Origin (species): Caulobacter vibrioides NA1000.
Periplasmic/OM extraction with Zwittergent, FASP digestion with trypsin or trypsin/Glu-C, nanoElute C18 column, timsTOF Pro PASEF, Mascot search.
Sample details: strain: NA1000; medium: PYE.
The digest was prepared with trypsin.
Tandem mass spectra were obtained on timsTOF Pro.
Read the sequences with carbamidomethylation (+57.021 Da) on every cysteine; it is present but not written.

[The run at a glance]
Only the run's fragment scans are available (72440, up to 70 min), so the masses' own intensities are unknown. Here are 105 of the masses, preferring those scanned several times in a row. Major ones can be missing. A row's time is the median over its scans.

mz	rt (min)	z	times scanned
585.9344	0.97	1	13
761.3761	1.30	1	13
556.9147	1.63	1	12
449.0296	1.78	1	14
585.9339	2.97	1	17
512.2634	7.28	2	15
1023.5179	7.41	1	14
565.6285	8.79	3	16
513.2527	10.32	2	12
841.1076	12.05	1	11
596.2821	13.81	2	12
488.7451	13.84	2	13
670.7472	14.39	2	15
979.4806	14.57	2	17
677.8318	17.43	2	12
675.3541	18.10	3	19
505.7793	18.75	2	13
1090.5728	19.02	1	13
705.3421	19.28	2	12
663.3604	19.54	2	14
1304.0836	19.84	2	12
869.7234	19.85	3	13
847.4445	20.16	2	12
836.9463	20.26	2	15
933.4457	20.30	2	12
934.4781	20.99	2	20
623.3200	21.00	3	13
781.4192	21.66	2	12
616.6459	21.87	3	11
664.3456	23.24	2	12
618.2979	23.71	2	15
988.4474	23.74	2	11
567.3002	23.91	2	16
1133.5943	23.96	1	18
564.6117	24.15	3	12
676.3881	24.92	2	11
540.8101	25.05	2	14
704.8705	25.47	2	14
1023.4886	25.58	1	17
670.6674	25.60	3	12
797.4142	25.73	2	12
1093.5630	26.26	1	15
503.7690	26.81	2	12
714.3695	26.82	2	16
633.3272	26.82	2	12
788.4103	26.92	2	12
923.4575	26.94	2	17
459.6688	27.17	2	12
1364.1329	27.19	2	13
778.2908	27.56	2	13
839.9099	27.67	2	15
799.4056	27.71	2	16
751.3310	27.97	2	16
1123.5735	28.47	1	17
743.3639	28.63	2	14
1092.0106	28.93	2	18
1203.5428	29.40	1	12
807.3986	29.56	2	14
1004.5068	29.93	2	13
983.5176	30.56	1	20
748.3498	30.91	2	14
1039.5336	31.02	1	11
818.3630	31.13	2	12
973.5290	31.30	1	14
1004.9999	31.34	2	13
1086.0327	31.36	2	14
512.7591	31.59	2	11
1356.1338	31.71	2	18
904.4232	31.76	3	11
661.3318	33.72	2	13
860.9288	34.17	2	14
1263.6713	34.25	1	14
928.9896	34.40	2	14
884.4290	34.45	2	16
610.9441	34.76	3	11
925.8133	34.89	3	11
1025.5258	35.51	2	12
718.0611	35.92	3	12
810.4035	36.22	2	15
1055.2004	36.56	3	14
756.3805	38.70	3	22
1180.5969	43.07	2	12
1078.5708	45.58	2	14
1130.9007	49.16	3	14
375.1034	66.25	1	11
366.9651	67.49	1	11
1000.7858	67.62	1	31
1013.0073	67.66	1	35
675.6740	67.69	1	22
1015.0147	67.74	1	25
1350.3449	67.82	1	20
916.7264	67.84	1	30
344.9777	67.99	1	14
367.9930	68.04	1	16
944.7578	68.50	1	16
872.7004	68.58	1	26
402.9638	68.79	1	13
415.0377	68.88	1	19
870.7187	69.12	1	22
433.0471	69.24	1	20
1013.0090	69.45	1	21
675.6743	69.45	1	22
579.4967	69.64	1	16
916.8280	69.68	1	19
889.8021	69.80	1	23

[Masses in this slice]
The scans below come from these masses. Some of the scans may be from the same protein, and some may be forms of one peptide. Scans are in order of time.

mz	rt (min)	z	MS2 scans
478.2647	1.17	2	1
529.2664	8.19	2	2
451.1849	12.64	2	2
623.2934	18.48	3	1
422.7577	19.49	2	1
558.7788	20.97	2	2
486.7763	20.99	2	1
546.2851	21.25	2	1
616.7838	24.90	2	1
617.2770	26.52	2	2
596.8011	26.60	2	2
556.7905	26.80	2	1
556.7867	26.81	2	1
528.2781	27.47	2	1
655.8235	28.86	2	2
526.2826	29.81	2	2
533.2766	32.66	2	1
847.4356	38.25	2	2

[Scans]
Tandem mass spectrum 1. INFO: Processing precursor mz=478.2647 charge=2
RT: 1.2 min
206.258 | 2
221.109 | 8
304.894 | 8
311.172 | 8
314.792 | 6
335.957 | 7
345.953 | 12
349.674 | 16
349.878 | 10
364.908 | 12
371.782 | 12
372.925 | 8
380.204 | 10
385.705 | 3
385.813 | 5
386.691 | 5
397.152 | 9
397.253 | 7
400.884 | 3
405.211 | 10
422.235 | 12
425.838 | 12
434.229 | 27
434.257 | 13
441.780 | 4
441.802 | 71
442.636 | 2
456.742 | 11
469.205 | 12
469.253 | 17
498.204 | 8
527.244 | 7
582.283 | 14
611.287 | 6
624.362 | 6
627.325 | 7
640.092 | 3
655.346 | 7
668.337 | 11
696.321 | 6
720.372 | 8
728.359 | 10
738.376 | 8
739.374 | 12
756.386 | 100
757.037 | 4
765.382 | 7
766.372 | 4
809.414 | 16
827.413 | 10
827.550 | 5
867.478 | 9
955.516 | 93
Suggested sequence: AKTEEHLK (95%)
Labelled peaks: [(397.253, "y3"), (655.346, "y5"), (756.386, "y6"), (696.321, "b6"), (809.414, "b7"), (405.211, "b7++"), (738.376, "y6-H2O"), (739.374, "y6-NH3"), (434.229, "y7-NH3++"), (668.337, "a6"), (469.253, "precursor-H2O++"), (955.516, "precursor")]

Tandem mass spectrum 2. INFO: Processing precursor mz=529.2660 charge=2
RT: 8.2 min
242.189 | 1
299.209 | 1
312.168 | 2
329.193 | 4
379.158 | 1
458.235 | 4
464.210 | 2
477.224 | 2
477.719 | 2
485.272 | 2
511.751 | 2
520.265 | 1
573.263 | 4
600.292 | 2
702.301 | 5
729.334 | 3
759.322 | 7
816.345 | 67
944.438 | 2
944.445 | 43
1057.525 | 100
Suggested sequence: IKGGEDEPGR (99%)
Labelled peaks: [(329.193, "y3"), (458.235, "y4"), (573.263, "y5"), (702.301, "y6"), (759.322, "y7"), (816.345, "y8"), (944.445, "y9"), (242.189, "b2"), (299.209, "b3"), (485.272, "b5"), (600.292, "b6"), (729.334, "b7"), (312.168, "y3-NH3"), (464.210, "y9-NH3++"), (520.265, "precursor-H2O++"), (1057.525, "precursor")]

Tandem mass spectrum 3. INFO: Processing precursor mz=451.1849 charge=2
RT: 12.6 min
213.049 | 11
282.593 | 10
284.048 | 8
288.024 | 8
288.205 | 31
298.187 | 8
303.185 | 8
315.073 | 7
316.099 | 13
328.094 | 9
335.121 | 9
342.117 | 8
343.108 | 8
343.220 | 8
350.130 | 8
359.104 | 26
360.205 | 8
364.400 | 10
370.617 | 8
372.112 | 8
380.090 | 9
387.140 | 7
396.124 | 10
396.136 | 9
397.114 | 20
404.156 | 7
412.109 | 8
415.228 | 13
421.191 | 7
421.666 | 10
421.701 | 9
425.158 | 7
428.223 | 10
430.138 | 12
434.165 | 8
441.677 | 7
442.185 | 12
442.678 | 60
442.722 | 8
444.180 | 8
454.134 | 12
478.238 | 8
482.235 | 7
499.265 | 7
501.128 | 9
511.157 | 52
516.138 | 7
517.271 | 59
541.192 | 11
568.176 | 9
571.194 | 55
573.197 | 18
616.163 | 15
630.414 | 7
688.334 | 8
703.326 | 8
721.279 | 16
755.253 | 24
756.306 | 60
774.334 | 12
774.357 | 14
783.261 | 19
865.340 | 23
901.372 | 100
Suggested sequence: none found

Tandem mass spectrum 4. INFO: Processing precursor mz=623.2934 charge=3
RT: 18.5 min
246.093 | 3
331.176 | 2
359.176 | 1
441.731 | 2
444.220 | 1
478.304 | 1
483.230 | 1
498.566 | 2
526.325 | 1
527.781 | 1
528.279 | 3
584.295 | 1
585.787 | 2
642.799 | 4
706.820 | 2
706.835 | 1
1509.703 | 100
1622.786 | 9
Suggested sequence: GGMLPQDDTAPGQRPGDR (90%)
Labelled peaks: [(444.220, "y4"), (441.731, "y8++"), (527.781, "y10++"), (642.799, "y12++"), (706.835, "y13++"), (1509.703, "y14"), (1622.786, "y15"), (246.093, "b3"), (359.176, "b4"), (584.295, "b6")]

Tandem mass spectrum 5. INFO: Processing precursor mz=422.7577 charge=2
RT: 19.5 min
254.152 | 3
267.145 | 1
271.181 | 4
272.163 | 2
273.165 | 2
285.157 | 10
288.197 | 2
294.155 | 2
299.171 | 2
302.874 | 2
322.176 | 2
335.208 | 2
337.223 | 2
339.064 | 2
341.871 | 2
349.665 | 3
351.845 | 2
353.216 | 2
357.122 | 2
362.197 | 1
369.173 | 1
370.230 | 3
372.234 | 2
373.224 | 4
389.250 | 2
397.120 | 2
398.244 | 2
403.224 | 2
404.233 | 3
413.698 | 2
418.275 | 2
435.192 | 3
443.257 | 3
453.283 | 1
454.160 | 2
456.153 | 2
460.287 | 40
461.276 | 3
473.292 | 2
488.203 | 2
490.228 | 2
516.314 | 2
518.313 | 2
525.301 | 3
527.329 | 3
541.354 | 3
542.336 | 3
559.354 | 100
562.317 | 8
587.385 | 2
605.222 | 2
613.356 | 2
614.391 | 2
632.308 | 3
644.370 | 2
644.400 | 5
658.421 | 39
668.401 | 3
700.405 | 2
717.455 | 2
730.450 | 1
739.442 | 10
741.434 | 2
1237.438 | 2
Suggested sequence: NAVVATLR as its M+1 isotope (98%)
Labelled peaks: [(389.250, "y3"), (460.287, "y4"), (559.354, "y5"), (658.421, "y6"), (285.157, "b3"), (271.181, "y2-NH3"), (443.257, "y4-NH3"), (541.354, "y5-H2O"), (542.336, "y5-NH3"), (267.145, "b3-H2O")]

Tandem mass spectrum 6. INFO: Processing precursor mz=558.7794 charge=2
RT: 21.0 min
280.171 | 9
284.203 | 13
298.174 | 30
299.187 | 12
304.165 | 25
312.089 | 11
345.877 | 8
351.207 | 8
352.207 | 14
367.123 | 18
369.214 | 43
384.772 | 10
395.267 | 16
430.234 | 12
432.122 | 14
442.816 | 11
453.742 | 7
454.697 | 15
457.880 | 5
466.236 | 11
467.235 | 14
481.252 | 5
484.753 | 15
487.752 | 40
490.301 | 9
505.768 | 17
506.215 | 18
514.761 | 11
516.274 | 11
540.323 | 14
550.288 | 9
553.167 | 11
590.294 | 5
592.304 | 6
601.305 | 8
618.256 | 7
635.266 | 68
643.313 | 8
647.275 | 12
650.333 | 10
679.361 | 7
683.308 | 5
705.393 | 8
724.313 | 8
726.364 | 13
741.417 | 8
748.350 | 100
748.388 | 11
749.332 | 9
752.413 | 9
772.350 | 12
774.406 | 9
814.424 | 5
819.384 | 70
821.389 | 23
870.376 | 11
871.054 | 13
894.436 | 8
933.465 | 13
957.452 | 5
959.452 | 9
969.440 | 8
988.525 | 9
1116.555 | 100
Suggested sequence: SPLAIESDER (99%)
Labelled peaks: [(304.165, "y2"), (506.215, "y4"), (635.266, "y5"), (748.350, "y6"), (819.384, "y7"), (298.174, "b3"), (369.214, "b4"), (280.171, "b3-H2O"), (351.207, "b4-H2O"), (1116.555, "precursor"), (395.267, "int. PLAI")]

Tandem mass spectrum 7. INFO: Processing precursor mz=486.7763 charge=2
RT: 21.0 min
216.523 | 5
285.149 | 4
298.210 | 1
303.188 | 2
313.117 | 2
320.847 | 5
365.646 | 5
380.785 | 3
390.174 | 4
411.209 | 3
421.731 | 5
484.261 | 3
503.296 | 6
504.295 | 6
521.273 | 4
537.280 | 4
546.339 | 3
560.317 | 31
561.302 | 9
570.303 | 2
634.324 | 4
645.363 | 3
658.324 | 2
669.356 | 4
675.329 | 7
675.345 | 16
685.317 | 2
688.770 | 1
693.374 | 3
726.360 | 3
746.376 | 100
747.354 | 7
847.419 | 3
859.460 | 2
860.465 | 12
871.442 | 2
Suggested sequence: LLADGSLQR (99%)
Labelled peaks: [(503.296, "y4"), (560.317, "y5"), (675.345, "y6"), (746.376, "y7"), (859.460, "y8"), (298.210, "b3"), (658.324, "y6-NH3")]

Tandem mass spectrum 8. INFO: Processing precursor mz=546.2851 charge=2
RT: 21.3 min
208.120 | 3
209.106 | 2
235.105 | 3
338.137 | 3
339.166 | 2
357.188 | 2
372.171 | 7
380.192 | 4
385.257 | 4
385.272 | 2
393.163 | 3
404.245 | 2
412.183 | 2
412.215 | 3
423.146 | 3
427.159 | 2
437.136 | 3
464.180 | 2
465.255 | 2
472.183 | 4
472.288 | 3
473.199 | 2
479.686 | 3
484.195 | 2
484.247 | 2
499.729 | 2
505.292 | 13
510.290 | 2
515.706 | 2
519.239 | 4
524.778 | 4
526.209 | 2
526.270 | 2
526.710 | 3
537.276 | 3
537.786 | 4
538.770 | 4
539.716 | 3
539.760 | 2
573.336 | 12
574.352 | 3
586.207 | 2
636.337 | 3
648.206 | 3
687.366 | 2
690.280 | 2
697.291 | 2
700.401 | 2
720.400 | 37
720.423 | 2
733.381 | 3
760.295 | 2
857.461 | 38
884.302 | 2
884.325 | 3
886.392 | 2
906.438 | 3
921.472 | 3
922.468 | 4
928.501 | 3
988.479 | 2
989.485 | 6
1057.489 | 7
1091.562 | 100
Suggested sequence: YAHFTSPIR (99%)
Labelled peaks: [(385.257, "y3"), (472.288, "y4"), (573.336, "y5"), (720.400, "y6"), (857.461, "y7"), (928.501, "y8"), (235.105, "b2"), (372.171, "b3"), (519.239, "b4"), (537.276, "precursor-H2O++"), (1091.562, "precursor")]

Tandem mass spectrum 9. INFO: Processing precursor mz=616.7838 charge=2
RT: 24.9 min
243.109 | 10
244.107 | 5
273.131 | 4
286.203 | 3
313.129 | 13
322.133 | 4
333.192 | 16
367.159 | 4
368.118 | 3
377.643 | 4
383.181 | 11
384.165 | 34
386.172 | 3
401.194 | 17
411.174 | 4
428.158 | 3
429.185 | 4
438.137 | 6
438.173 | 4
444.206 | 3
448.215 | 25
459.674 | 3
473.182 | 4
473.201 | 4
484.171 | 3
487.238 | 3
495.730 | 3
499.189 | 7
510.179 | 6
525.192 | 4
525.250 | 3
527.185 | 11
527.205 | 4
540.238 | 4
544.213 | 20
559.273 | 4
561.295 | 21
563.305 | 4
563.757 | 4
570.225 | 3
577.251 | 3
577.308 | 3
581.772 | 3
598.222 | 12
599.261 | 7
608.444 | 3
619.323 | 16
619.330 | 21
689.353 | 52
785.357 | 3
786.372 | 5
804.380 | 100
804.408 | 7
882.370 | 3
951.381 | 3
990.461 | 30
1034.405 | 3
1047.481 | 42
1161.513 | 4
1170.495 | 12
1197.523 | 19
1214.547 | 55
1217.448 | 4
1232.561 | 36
Suggested sequence: ANGWDAGLDTGR (99%)
Labelled peaks: [(333.192, "y3"), (448.215, "y4"), (561.295, "y5"), (689.353, "y7"), (804.380, "y8"), (990.461, "y9"), (495.730, "y9++"), (1047.481, "y10"), (1161.513, "y11"), (243.109, "b3"), (429.185, "b4"), (544.213, "b5"), (785.357, "b8"), (786.372, "y8-H2O"), (411.174, "b4-H2O"), (527.185, "b5-NH3"), (598.222, "b6-NH3"), (882.370, "b9-H2O"), (401.194, "a4"), (1232.561, "precursor"), (244.107, "int. GW")]

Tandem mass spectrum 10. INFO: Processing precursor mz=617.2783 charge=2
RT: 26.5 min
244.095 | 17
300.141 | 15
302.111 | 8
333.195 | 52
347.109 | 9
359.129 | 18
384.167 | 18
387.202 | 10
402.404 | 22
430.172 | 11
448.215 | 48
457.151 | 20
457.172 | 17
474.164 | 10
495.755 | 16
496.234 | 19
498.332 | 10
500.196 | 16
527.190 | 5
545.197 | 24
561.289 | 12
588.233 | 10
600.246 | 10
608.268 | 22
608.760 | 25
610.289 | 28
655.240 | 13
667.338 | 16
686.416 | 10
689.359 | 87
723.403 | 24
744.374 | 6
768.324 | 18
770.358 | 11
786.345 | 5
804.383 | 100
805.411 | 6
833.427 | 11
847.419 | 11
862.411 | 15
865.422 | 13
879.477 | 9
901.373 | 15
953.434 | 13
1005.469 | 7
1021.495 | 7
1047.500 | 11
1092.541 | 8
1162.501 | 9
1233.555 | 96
Relative to scan 9, this peptide measures about 0.99 Da heavier. Shared peaks include scan 9's y4, y5, y7, y8 and y10. Shifted by that mass: that scan's b3 to 244.095, b4 to 430.172, b5 to 545.197, b8 to 786.345, y11 to 1162.501.
Suggested sequence: AN[Deamidated]GWDAGLDTGR (98%)
Labelled peaks: [(448.215, "y4"), (561.289, "y5"), (689.359, "y7"), (804.383, "y8"), (1047.500, "y10"), (1162.501, "y11"), (244.095, "b3"), (430.172, "b4"), (545.197, "b5"), (786.345, "b8"), (901.373, "b9"), (527.190, "b5-H2O"), (655.240, "b7-H2O"), (768.324, "b8-H2O"), (608.268, "precursor-H2O++"), (608.760, "precursor-NH3++"), (1233.555, "precursor"), (302.111, "int. WD"), (474.164, "int. N[Deamidated]GWD")]

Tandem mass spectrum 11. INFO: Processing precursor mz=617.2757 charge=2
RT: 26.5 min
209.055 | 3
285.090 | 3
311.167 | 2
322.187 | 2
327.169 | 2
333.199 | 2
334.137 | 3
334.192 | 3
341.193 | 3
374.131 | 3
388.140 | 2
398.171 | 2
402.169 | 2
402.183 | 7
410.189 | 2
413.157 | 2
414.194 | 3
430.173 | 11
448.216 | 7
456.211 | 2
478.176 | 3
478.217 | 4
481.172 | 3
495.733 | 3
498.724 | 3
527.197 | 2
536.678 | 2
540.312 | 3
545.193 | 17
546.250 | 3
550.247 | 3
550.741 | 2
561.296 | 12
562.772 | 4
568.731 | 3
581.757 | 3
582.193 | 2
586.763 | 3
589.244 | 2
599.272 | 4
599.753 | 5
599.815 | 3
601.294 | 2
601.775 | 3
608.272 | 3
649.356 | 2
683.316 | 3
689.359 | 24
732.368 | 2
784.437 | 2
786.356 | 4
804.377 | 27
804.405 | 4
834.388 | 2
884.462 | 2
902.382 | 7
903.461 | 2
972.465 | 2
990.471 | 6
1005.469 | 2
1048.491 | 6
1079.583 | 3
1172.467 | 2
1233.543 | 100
The same precursor as scan 10 and at about the same time. The peaks in common include scan 10's b4, b5, b8, y4, y5, y7 and y8.
Suggested sequence: AN[Deamidated]GWDAGLDTGR (98%)
Labelled peaks: [(448.216, "y4"), (561.296, "y5"), (689.359, "y7"), (804.377, "y8"), (990.471, "y9"), (495.733, "y9++"), (581.757, "y11++"), (430.173, "b4"), (545.193, "b5"), (786.356, "b8"), (601.294, "y6-NH3"), (972.465, "y9-H2O"), (527.197, "b5-H2O"), (608.272, "precursor-H2O++"), (1233.543, "precursor")]

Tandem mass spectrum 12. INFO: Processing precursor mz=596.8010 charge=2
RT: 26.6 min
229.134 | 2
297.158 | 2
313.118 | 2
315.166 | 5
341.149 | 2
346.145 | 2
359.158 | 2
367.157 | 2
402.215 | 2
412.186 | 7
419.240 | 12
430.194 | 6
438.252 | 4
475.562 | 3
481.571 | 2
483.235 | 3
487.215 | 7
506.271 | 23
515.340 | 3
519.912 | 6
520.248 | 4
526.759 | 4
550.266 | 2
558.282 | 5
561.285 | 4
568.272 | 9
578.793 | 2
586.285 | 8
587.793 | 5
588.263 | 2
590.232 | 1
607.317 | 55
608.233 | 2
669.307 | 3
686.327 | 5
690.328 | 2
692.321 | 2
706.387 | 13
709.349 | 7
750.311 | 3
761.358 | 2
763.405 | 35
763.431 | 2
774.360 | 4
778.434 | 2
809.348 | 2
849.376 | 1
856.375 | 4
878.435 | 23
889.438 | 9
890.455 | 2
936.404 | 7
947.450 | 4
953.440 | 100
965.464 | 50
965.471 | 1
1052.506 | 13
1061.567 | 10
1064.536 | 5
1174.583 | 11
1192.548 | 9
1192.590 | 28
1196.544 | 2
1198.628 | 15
Suggested sequence: AGVSDGVTSPFR (99%)
Labelled peaks: [(419.240, "y3"), (506.271, "y4"), (607.317, "y5"), (706.387, "y6"), (763.405, "y7"), (878.435, "y8"), (965.471, "y9"), (483.235, "y9++"), (1064.536, "y10"), (561.285, "y11++"), (315.166, "b4"), (430.194, "b5"), (487.215, "b6"), (586.285, "b7"), (774.360, "b9"), (402.215, "y3-NH3"), (947.450, "y9-H2O"), (297.158, "b4-H2O"), (412.186, "b5-H2O"), (568.272, "b7-H2O"), (587.793, "precursor-H2O++"), (1192.590, "precursor"), (359.158, "int. GVSD")]
Probable second peptide in the scan: AAVPM[Oxidation]TFDAAGK (2+), giving y7 709.349, b8 849.376, y9 953.440, y10 1052.506

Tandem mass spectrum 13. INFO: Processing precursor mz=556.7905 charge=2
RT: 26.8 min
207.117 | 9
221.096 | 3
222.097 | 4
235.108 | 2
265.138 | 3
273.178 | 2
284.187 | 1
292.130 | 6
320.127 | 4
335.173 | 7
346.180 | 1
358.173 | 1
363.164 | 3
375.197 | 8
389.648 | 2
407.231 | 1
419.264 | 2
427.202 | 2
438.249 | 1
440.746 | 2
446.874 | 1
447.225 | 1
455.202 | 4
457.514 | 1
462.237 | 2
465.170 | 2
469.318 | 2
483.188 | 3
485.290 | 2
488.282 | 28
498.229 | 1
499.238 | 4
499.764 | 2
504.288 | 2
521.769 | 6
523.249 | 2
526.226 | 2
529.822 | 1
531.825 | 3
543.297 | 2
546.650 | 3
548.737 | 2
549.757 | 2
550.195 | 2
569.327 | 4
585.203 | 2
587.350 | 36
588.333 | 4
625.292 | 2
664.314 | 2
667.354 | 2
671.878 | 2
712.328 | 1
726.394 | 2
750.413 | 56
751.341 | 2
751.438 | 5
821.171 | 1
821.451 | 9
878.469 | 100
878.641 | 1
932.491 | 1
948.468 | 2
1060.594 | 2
Suggested sequence: AYGAYVLAER (99%)
Labelled peaks: [(375.197, "y3"), (488.282, "y4"), (587.350, "y5"), (750.413, "y6"), (821.451, "y7"), (878.469, "y8"), (235.108, "b2"), (292.130, "b3"), (363.164, "b4"), (526.226, "b5"), (625.292, "b6"), (358.173, "y3-NH3"), (207.117, "a2"), (335.173, "a4")]

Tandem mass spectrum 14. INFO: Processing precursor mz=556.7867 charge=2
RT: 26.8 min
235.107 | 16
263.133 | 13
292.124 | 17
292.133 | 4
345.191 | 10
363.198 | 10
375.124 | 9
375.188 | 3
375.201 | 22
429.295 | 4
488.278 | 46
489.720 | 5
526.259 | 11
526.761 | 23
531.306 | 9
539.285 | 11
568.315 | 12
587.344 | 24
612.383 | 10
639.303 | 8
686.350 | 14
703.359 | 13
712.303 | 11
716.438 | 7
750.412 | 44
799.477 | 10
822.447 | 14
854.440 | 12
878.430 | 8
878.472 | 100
Same precursor as scan 13 and at about the same time. The peaks in common include scan 13's b2, b3, y3, y4, y5, y6 and y8.
Suggested sequence: AYGAYVLAER (99%)
Labelled peaks: [(375.201, "y3"), (488.278, "y4"), (587.344, "y5"), (750.412, "y6"), (878.472, "y8"), (235.107, "b2"), (292.133, "b3")]

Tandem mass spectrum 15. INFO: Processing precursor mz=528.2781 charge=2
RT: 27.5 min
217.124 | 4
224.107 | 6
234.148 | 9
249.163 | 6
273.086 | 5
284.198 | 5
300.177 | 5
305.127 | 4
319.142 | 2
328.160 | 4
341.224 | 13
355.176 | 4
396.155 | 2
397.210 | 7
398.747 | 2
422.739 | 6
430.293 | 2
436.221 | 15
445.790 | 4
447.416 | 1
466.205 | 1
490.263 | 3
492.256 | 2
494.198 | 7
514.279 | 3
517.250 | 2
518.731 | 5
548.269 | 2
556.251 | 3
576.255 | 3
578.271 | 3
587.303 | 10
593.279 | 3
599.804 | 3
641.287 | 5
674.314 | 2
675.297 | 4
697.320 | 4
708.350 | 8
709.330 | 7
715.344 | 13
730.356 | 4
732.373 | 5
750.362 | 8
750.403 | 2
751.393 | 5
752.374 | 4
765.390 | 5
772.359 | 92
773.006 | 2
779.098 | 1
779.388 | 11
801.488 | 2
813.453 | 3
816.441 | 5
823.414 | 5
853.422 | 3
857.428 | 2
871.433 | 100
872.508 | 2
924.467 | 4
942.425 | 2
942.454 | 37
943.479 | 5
Suggested sequence: LAVGGW[Trp->Kynurenin]AYSK (85%); something else (15%)
Labelled peaks: [(234.148, "y2"), (397.210, "y3"), (715.344, "y6"), (772.359, "y7"), (871.433, "y8"), (436.221, "y8++"), (284.198, "b3"), (853.422, "y8-H2O"), (924.467, "y9-H2O"), (305.127, "int. GGW[Trp->Kynurenin]"), (319.142, "int. GW[Trp->Kynurenin]A")]

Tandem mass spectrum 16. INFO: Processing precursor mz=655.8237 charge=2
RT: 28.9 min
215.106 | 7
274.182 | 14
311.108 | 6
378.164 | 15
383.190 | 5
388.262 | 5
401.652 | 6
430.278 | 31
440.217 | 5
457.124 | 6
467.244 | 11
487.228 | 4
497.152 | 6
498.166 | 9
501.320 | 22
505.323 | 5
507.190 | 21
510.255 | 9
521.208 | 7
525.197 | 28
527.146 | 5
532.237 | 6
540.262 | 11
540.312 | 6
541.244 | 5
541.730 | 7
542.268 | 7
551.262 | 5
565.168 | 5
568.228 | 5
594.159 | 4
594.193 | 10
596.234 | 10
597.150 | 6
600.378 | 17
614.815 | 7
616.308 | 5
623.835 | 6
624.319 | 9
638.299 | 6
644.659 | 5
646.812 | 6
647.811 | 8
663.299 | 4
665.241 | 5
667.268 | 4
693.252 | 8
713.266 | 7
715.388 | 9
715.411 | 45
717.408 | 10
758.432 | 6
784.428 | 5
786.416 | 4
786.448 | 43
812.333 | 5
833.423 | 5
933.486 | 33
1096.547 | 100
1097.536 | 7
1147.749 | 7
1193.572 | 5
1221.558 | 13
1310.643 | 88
Suggested sequence: VDYM[Oxidation]ADVAGVVR (99%)
Labelled peaks: [(274.182, "y2"), (430.278, "y4"), (501.320, "y5"), (600.378, "y6"), (715.411, "y7"), (786.448, "y8"), (933.486, "y9"), (467.244, "y9++"), (1096.547, "y10"), (215.106, "b2"), (378.164, "b3"), (525.197, "b4"), (596.234, "b5"), (540.262, "y10-NH3++"), (1193.572, "y11-H2O"), (507.190, "b4-H2O"), (532.237, "b5-CH4SO"), (693.252, "b6-H2O"), (646.812, "precursor-H2O++"), (1310.643, "precursor"), (311.108, "int. YM[Oxidation]")]

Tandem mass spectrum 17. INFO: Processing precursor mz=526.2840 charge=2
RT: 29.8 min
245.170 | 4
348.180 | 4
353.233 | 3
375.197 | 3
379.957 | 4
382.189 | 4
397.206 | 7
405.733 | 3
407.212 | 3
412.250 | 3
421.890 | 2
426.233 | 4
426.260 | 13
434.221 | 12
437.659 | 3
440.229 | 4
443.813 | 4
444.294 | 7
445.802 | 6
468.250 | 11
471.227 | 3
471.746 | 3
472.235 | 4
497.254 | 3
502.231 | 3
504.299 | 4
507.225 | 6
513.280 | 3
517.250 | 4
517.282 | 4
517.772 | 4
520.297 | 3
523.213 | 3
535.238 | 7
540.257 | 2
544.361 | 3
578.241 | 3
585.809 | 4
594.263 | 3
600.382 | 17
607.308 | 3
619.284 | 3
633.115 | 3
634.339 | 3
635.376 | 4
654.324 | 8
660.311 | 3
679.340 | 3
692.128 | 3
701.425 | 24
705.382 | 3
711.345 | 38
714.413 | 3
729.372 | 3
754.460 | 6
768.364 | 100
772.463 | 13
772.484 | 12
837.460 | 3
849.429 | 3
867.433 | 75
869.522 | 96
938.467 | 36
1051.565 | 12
Compared with scan 15, the neutral mass is about 3.99 Da lighter. Recurring here: scan 15's y3. Moved by the same mass, divided by the ion's charge: that scan's y6 to 711.345, y7 to 768.364, y8 to 867.433, y8++ to 434.221.
Suggested sequence: LAVGGWAYSK (99%)
Labelled peaks: [(397.206, "y3"), (468.250, "y4"), (654.324, "y5"), (711.345, "y6"), (768.364, "y7"), (867.433, "y8"), (434.221, "y8++"), (938.467, "y9"), (849.429, "y8-H2O"), (517.282, "precursor-H2O++"), (517.772, "precursor-NH3++")]

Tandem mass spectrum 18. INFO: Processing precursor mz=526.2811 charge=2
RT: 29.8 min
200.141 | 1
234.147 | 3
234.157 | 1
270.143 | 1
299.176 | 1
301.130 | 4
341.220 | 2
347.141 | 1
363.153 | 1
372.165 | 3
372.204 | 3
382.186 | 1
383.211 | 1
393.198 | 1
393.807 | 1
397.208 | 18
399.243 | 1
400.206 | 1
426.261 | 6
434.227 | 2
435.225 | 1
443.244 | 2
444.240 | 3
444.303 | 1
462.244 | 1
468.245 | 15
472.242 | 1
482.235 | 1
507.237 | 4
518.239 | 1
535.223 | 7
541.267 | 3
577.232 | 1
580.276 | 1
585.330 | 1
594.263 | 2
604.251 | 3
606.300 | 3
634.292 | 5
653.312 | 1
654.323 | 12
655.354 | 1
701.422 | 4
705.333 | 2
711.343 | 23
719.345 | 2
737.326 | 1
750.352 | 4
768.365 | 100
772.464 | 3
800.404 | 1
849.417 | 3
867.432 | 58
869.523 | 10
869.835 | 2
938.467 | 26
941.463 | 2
The same precursor as scan 17 and at about the same time. Recurring here: scan 17's y3, y4, y5, y6, y7, y8, y8++ and y9.
Suggested sequence: LAVGGWAYSK (99%)
Labelled peaks: [(234.147, "y2"), (397.208, "y3"), (468.245, "y4"), (654.323, "y5"), (711.343, "y6"), (768.365, "y7"), (867.432, "y8"), (434.227, "y8++"), (938.467, "y9"), (341.220, "b4"), (655.354, "b7"), (750.352, "y7-H2O"), (849.417, "y8-H2O"), (800.404, "b8-H2O"), (301.130, "int. GGW"), (372.165, "int. GGWA")]

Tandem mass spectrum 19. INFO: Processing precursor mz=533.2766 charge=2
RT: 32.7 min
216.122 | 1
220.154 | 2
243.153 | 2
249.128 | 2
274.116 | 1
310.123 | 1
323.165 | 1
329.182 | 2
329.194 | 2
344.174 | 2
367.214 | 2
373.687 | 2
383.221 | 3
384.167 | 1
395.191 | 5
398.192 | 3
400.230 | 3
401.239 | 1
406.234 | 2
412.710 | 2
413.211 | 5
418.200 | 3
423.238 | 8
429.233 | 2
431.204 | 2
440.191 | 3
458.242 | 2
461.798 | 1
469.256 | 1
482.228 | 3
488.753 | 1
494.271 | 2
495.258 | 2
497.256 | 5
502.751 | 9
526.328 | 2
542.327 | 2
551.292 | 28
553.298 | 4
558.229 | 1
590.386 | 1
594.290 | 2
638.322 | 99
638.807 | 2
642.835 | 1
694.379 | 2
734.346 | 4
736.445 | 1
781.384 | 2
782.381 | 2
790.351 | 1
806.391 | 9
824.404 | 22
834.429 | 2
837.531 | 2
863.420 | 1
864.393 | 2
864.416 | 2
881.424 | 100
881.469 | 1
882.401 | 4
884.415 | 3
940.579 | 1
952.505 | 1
Suggested sequence: ALGWSGATFR (99%)
Labelled peaks: [(423.238, "y3"), (494.271, "y4"), (551.292, "y5"), (638.322, "y6"), (824.404, "y7"), (412.710, "y7++"), (881.424, "y8"), (806.391, "y7-H2O"), (863.420, "y8-H2O"), (864.393, "y8-NH3"), (488.753, "y9-H2O++"), (497.256, "b5-H2O"), (274.116, "int. WS")]

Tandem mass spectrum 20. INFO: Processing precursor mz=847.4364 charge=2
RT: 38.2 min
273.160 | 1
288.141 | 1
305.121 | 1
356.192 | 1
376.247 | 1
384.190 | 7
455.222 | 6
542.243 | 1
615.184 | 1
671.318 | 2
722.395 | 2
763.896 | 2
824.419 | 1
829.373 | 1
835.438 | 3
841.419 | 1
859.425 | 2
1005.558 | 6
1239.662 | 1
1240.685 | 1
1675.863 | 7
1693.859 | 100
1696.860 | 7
Suggested sequence: PASQASFGINQAFLSR (90%)
Labelled peaks: [(835.438, "y7"), (1005.558, "y9"), (1239.662, "y11"), (384.190, "b4"), (455.222, "b5"), (859.425, "b9"), (671.318, "b7-H2O"), (841.419, "b9-H2O"), (356.192, "a4"), (1693.859, "precursor")]

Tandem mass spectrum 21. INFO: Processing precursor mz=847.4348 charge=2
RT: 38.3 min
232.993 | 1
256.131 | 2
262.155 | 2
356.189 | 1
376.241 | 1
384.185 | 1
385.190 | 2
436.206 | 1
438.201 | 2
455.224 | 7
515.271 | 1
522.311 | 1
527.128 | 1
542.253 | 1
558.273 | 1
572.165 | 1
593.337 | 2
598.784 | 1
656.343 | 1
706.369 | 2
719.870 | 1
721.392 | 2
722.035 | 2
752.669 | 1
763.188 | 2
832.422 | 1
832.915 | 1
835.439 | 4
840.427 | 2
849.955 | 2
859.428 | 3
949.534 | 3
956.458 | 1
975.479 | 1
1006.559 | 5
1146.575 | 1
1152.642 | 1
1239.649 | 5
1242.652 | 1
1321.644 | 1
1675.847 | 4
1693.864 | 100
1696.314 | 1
The same precursor as scan 20 and at about the same time. Recurring here: scan 20's b4, b5, b9, y7 and y11.
Suggested sequence: PASQASFGINQAFLSR (99%)
Labelled peaks: [(262.155, "y2"), (522.311, "y4"), (593.337, "y5"), (721.392, "y6"), (835.439, "y7"), (1239.649, "y11"), (719.870, "y13++"), (256.131, "b3"), (384.185, "b4"), (455.224, "b5"), (542.253, "b6"), (859.428, "b9"), (438.201, "b5-NH3"), (956.458, "b10-NH3"), (356.189, "a4"), (1693.864, "precursor")]

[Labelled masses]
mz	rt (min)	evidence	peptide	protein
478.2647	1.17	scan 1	AKTEEHLK	DUF885 domain-containing protein (A0A0H3CCY9)
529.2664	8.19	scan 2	IKGGEDEPGR	Porin (A0A0H3CBY4)
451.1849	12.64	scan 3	unknown	-
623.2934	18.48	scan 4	GGMLPQDDTAPGQRPGDR	bamE
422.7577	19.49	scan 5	NAVVATLR as its M+1 isotope	Porin (A0A0H3CBY4)
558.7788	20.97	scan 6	SPLAIESDER	rnr
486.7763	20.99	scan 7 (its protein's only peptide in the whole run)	LLADGSLQR	kidO (rests on one peptide)
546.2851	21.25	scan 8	YAHFTSPIR	rnr
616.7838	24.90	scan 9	ANGWDAGLDTGR	Porin (A0A0H3CBY4)
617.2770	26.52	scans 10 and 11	AN[Deamidated]GWDAGLDTGR	Porin (A0A0H3CBY4)
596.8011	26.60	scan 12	AGVSDGVTSPFR	Porin (A0A0H3CBY4)
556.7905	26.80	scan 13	AYGAYVLAER	Porin (A0A0H3CBY4)
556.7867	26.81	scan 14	AYGAYVLAER	Porin (A0A0H3CBY4)
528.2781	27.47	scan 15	LAVGGW[Trp->Kynurenin]AYSK	Porin (A0A0H3CBY4)
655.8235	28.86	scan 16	VDYM[Oxidation]ADVAGVVR	Porin (A0A0H3CBY4)
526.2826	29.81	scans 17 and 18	LAVGGWAYSK	Porin (A0A0H3CBY4)
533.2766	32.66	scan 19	ALGWSGATFR	Porin (A0A0H3CBY4)
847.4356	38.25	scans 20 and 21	PASQASFGINQAFLSR	Porin (A0A0H3CBY4)

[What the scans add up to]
- Scans 2, 5, 9, 10, 11, 12, 13, 14, 15, 16, 17, 18, 19, 20 and 21: 9 peptides of Porin (CCNA_02982, A0A0H3CBY4). These scans cover residues 35-46, 70-79, 229-238, 257-266, 268-277, 284-295, 312-327, 331-342 and 378-385 of its 390 residues.
- Scans 6 and 8: 2 peptides of Ribonuclease R (rnr, A0A0H3CAS2). These scans cover residues 430-439 and 567-575 of its 760 residues.